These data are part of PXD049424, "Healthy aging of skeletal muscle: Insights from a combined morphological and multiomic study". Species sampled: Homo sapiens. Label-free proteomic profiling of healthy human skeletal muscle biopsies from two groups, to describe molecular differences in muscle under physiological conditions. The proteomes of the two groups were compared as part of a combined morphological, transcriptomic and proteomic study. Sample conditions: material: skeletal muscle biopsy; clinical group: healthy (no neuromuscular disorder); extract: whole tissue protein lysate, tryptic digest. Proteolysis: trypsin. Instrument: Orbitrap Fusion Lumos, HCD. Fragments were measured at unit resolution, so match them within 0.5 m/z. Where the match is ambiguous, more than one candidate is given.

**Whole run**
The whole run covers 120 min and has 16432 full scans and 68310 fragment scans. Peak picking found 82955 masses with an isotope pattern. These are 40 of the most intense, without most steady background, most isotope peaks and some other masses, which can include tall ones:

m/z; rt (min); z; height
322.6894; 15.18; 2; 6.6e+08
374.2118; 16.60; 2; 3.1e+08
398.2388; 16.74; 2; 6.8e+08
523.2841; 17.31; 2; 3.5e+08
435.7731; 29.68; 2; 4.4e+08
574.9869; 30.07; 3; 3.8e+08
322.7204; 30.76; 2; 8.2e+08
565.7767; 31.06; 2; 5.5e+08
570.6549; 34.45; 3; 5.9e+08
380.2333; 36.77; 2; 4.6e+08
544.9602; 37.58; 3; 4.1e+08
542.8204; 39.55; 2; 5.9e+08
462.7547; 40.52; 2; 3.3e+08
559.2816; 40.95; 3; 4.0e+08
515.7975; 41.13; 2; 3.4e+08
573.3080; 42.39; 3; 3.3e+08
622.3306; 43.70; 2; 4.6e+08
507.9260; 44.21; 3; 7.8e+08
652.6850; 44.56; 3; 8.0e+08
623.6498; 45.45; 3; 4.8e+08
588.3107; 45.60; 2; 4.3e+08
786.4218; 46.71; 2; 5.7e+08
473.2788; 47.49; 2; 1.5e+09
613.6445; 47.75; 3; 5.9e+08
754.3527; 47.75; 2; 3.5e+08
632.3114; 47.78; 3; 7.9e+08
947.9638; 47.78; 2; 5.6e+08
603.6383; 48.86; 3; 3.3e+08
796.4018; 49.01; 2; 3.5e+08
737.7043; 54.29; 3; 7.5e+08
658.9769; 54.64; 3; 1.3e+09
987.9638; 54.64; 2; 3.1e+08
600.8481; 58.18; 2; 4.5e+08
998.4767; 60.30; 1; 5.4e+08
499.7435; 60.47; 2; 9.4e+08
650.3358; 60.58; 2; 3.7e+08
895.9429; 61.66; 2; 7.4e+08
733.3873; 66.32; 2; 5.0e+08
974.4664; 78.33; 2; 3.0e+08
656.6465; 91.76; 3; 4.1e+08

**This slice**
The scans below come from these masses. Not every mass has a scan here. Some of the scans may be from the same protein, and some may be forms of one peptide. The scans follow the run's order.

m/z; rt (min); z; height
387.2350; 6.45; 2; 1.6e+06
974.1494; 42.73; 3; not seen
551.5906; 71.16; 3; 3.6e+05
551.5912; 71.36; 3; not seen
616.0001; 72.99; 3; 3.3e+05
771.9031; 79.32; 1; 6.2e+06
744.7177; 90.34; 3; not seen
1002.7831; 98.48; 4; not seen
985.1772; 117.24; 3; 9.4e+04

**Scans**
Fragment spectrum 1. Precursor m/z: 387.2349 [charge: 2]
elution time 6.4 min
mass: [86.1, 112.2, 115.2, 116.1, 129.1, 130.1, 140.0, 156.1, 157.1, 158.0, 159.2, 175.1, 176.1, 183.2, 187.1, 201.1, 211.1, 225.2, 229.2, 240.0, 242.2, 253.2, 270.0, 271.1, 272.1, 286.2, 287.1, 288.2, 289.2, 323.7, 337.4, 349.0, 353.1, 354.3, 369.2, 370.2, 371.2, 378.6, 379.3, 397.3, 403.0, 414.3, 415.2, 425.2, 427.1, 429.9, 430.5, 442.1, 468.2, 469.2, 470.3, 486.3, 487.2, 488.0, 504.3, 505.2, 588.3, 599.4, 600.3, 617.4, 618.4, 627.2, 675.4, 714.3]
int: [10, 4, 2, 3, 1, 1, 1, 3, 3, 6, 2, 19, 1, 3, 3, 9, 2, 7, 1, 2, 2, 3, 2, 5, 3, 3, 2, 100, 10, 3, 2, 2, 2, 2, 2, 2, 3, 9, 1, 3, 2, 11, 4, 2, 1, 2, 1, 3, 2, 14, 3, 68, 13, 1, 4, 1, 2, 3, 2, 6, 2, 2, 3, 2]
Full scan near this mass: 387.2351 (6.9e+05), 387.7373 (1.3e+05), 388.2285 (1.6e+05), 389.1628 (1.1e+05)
Possible sequences:
* ASKKPSR - 0.35
* GGTAKALR - 0.20
* anything else - 0.45
More than one peptide fits the precursor and some of the fragments.
Explained peaks, taking the likeliest candidate: {"y1": 175.1, "y4-H2O": 469.2, "y1-NH3": 158.0, "y1-H2O": 157.1, "b6": 599.4, "b4-H2O": 397.3, "b3-NH3": 270.0}

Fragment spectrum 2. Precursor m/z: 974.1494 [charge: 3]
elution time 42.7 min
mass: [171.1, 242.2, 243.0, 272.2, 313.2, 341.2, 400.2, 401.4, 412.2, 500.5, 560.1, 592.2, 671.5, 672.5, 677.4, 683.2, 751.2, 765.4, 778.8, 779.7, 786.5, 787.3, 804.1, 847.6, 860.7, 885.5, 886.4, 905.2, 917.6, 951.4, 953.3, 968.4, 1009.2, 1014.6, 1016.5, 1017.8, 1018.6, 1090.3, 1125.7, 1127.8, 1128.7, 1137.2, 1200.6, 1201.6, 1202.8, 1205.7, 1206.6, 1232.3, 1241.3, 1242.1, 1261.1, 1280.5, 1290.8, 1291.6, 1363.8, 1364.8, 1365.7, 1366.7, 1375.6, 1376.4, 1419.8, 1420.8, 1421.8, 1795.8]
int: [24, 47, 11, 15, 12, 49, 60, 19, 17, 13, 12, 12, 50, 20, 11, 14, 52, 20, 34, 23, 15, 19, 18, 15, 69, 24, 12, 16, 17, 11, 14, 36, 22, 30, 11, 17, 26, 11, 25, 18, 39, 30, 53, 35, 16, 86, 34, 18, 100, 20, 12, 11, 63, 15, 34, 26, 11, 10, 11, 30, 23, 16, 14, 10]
Possible sequences:
* AVAVVAHQ[Deamidated]QLSEGEHYWEVDVGDKPR - 0.45
* AVAVVAHQQ[Deamidated]LSEGEHYWEVDVGDKPR - 0.45
The peaks do not settle the modification site.
Protein: Tripartite motif-containing protein 72 (TRIM72, Q6ZMU5)
Explained peaks, taking the likeliest candidate: {"y21++": 1241.3, "y20++": 1205.7, "b16++ or y22+++": 860.7, "y22++": 1290.8, "y3": 400.2, "y10": 1200.6, "y12++ or b20+++": 751.2, "y6": 671.5, "b4": 341.2, "b3": 242.2, "precursor-H2O+++": 968.4, "y10 13C": 1201.6, "y11": 1363.8, "y9": 1014.6, "y19++": 1137.2, "b10 or b18++": 1018.6, "y11 13C": 1364.8, "b20++": 1125.7, "y8": 885.5, "b2": 171.1, "y6 13C": 672.5, "y3 13C": 401.4, "y21-H2O++": 1232.3, "y20+++": 804.1, "y24+++": 917.6, "y2": 272.2, "y7": 786.5, "y8 13C": 886.4, "b23++": 1261.1, "y24++": 1375.6}

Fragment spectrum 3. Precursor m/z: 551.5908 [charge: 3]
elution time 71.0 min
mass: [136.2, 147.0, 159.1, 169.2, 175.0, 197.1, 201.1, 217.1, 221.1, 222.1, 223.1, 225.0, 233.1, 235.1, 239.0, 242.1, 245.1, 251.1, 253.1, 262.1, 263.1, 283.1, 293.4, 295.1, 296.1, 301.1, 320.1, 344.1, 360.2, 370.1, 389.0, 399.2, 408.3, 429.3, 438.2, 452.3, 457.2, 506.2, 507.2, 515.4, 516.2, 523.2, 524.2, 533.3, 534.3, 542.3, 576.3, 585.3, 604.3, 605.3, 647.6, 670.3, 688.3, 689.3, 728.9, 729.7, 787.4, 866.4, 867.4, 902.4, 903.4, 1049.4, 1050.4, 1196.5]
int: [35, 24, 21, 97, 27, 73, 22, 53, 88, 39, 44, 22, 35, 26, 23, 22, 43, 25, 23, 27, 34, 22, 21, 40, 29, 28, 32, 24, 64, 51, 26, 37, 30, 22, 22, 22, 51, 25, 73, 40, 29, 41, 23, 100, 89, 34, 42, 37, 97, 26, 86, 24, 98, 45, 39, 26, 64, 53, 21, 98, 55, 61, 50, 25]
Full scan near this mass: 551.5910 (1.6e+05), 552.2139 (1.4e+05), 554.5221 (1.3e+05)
Possible sequences:
* PVYPFFDVCWHDK - 0.90
Protein: Tripartite motif-containing protein 72 (TRIM72, Q6ZMU5)
Explained peaks: {"y7": 902.4, "y5": 688.3, "b5": 604.3, "a2": 169.2, "y10++": 647.6, "b2": 197.1, "y6": 787.4, "b3": 360.2, "y8": 1049.4, "y7 13C": 903.4, "b7": 866.4, "b4": 457.2, "y8 13C": 1050.4, "y5 13C": 689.3, "y11++": 728.9, "y3": 399.2, "y4": 585.3, "Imm-Y": 136.2, "y2": 262.1, "b5 13C": 605.3, "y9": 1196.5, "y1": 147.0, "y5-H2O": 670.3, "b7 13C": 867.4, "Imm-W": 159.1, "y4++": 293.4}

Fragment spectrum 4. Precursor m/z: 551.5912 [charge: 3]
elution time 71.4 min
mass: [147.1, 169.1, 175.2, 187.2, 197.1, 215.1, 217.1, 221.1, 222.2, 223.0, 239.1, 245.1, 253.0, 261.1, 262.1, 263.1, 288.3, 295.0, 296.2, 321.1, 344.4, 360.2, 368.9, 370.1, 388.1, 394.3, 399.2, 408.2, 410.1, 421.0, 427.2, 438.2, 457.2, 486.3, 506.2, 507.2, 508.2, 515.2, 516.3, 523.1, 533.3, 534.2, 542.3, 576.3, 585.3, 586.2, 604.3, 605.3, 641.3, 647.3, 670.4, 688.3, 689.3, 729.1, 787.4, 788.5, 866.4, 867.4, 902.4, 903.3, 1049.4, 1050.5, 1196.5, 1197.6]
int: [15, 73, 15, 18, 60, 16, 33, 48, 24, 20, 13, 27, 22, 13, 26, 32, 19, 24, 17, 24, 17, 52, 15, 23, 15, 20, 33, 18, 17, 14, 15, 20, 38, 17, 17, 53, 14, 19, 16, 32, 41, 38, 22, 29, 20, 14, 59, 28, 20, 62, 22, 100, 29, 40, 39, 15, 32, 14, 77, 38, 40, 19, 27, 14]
Same precursor as scan 3 and at about the same time. The peaks in common include scan 3's y4, y5, y6, y7, y8, y9, y10++ and y11++.
Possible sequences:
* PVYPFFDVCWHDK - 0.90
Protein: Tripartite motif-containing protein 72 (TRIM72, Q6ZMU5)
Explained peaks: {"y5": 688.3, "y7": 902.4, "a2": 169.1, "y10++": 647.3, "b2": 197.1, "b5": 604.3, "b3": 360.2, "y8": 1049.4, "y11++": 729.1, "y6": 787.4, "y7 13C": 903.3, "b4": 457.2, "y3": 399.2, "b7": 866.4, "y5 13C": 689.3, "b5 13C": 605.3, "y9": 1196.5, "y2-NH3": 245.1, "y2": 262.1, "y5-H2O": 670.4, "y6++": 394.3, "y4": 585.3, "y11+++": 486.3, "y1": 147.1, "y6 13C": 788.5, "y9 13C": 1197.6, "b7 13C": 867.4}

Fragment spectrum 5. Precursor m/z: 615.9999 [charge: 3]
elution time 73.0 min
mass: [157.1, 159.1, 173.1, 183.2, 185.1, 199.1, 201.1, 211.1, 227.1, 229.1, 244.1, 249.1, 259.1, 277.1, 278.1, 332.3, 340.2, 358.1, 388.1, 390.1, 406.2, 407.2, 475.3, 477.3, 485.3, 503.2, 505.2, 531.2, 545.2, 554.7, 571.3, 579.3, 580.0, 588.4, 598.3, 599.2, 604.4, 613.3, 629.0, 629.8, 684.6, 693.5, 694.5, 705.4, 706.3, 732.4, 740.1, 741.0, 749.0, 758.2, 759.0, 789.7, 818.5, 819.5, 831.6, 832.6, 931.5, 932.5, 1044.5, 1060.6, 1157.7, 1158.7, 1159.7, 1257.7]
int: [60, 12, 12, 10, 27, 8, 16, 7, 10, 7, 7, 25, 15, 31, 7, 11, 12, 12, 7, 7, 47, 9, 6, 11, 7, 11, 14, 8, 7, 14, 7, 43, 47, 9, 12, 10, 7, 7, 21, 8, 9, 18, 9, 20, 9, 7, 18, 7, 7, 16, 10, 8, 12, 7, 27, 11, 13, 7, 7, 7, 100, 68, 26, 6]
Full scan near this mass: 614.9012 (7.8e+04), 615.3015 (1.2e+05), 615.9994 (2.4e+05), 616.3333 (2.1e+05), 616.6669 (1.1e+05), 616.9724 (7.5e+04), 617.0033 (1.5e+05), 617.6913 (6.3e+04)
Possible sequences:
* ALFEEVPELLTEAEKK - 0.99
Protein: Bifunctional purine biosynthesis protein ATIC (ATIC, P31939)
Explained peaks: {"y10": 1157.7, "y10 13C": 1158.7, "a2": 157.1, "y10++": 579.3, "y14++": 831.6, "b2": 185.1, "y11++": 629.0, "y6": 705.4, "y12++": 693.5, "y13++": 758.2, "y14+++": 554.7, "y8": 931.5, "y7": 818.5, "b3": 332.3, "y6 13C": 706.3, "y12-H2O++": 684.6, "y9++": 531.2, "y8 13C": 932.5, "y5": 604.4, "y9": 1060.6, "b10++": 571.3, "y13-H2O++": 749.0, "y7 13C": 819.5, "y4": 475.3}

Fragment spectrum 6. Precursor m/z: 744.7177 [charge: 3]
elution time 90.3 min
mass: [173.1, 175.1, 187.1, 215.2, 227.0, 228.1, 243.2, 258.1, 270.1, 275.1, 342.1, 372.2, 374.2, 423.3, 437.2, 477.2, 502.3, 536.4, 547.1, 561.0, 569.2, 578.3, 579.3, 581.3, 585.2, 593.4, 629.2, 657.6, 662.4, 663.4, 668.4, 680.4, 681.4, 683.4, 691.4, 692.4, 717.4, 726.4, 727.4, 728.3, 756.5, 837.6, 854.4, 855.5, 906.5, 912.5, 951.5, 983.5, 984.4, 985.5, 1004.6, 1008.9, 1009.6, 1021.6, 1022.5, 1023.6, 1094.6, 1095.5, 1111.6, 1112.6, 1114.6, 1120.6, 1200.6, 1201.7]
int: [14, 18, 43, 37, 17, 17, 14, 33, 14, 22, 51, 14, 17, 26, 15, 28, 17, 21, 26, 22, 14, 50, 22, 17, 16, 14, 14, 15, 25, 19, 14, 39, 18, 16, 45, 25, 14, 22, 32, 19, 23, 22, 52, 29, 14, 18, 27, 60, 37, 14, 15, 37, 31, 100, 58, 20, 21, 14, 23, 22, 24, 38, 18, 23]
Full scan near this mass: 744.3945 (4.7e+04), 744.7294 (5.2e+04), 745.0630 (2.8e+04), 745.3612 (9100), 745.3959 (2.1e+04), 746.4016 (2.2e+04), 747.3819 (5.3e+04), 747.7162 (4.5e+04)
Possible sequences:
* VPLILGSPEDVQ[+0.9840]EYLTCVQK - 0.65
* VPLILGSPEDVQEYLTCVQK selected as M+1 - 0.10
* anything else - 0.25
The 1 Da shift has two readings: isotope or deamidation.
Protein: Fructose-1,6-bisphosphatase isozyme 2 (FBP2, O00757), if the peptide is right
Explained peaks, taking the likeliest candidate: {"b10": 1021.6, "y8": 983.5, "b10 13C": 1022.5, "y7": 854.4, "y5": 578.3, "y6": 691.4, "b7": 680.4, "b11": 1120.6, "y8 13C": 984.4, "y7 13C": 855.5, "y4": 477.2, "b4": 423.3, "y6 13C": 692.4, "b7-H2O": 662.4, "y5 13C": 579.3, "b11++": 561.0, "y2": 275.1, "b5": 536.4, "b7 13C": 681.4, "y3": 374.2, "b10-H2O++": 502.3, "b9": 906.5, "b6": 593.4}

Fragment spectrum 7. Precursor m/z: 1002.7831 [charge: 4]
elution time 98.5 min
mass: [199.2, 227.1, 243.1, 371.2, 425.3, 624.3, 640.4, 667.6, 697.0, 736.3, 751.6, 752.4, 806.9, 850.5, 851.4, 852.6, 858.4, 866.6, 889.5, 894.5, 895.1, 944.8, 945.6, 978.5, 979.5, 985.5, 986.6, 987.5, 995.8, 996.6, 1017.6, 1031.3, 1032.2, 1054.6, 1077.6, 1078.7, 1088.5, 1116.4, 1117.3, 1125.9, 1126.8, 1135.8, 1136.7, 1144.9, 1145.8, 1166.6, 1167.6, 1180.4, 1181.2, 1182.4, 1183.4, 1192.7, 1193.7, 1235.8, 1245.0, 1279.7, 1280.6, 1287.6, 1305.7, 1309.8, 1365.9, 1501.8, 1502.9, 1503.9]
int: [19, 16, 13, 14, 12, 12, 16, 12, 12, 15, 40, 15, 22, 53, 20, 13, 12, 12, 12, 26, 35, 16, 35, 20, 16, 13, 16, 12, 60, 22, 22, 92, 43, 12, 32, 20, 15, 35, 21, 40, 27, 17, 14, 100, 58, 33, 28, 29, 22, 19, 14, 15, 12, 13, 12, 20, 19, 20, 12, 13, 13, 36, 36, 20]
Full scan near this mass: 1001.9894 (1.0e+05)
Possible sequences:
* LLYECNPVAYIIEQAGGLATTGTQPVLDVKPEAIHQR - 0.90
Protein: Fructose-1,6-bisphosphatase isozyme 2 (FBP2, O00757)
Explained peaks: {"y22++": 1144.9, "y19++": 1031.3, "y18++": 995.8, "y7": 850.5, "y13++": 751.6, "y13": 1501.8, "y21++": 1116.4, "b10": 1166.6, "y9": 1077.6, "y23++": 1180.4, "b10 13C": 1167.6, "y16++": 894.5, "y8": 978.5, "y7 13C": 851.4, "y9 13C": 1078.7, "b11": 1279.7, "b11 13C": 1280.6, "a2": 199.2, "y22-H2O++": 1135.8, "y18-H2O++ or b9-NH3": 986.6, "b2": 227.1, "y10": 1192.7, "b6": 736.3, "b9-H2O": 985.5, "y5": 624.3, "y11": 1305.7, "y10 13C": 1193.7}

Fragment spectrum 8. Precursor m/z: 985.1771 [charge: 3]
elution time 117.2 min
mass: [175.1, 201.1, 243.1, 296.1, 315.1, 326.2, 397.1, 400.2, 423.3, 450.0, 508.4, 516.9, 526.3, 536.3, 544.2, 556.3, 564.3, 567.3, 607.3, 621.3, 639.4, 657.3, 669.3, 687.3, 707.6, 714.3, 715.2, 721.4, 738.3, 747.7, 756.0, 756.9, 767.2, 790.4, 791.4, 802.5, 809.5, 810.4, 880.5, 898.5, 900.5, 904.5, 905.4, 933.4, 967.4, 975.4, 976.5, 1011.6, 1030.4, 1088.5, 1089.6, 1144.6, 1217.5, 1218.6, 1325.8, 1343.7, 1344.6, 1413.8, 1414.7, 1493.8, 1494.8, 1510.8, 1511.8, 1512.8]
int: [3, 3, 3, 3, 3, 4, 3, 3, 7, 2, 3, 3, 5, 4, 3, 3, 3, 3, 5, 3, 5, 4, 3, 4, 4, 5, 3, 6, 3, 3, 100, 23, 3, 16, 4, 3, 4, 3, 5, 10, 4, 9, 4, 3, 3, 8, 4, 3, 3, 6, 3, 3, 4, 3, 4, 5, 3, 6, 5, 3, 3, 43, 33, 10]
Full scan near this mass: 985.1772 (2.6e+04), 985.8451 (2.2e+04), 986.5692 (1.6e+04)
Possible sequences:
* EAIETIVAAMSNLVPPVELANPENQFR selected as M+1 - 0.90
Protein: Guanine nucleotide-binding protein G(s) subunit alpha isoforms short (GNAS, P63092)
Explained peaks: {"y13++": 756.0, "y13": 1510.8, "y13 13C": 1511.8, "y6": 790.4, "b9": 898.5, "y7": 904.5, "y8": 975.4, "y12": 1413.8, "y9": 1088.5, "b6-H2O": 639.4, "b13": 1343.7, "b9-H2O": 880.5, "b5-H2O": 526.3, "y12 13C": 1414.7, "y10": 1217.5, "b8-H2O": 809.5, "y7 13C": 905.4, "y8 13C": 976.5, "y6 13C": 791.4, "b6": 657.3, "y13-NH3": 1493.8, "b5": 544.2, "b13 13C": 1344.6, "y4": 564.3, "b3-H2O": 296.1, "b10-H2O": 1011.6, "y13-NH3 13C": 1494.8, "y9 13C": 1089.6, "y1": 175.1, "y10 13C": 1218.6, "b2": 201.1}

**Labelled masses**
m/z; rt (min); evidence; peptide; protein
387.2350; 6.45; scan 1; ASKKPSR (only a guess); -
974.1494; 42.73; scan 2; AVAVVAHQ[Deamidated]QLSEGEHYWEVDVGDKPR (site uncertain); TRIM72
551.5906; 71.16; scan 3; PVYPFFDVCWHDK; TRIM72
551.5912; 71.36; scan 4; PVYPFFDVCWHDK; TRIM72
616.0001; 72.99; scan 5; ALFEEVPELLTEAEKK; ATIC
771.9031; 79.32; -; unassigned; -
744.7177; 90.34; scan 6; VPLILGSPEDVQ[+0.9840]EYLTCVQK (uncertain); FBP2, if the peptide is right
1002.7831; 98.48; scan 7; LLYECNPVAYIIEQAGGLATTGTQPVLDVKPEAIHQR; FBP2
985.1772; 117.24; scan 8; EAIETIVAAMSNLVPPVELANPENQFR selected as M+1; GNAS

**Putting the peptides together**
- Scans 2, 3 and 4: 2 peptides of Tripartite motif-containing protein 72 (TRIM72, Q6ZMU5). These scans cover residues 331-356 and 448-460 of its 477 residues.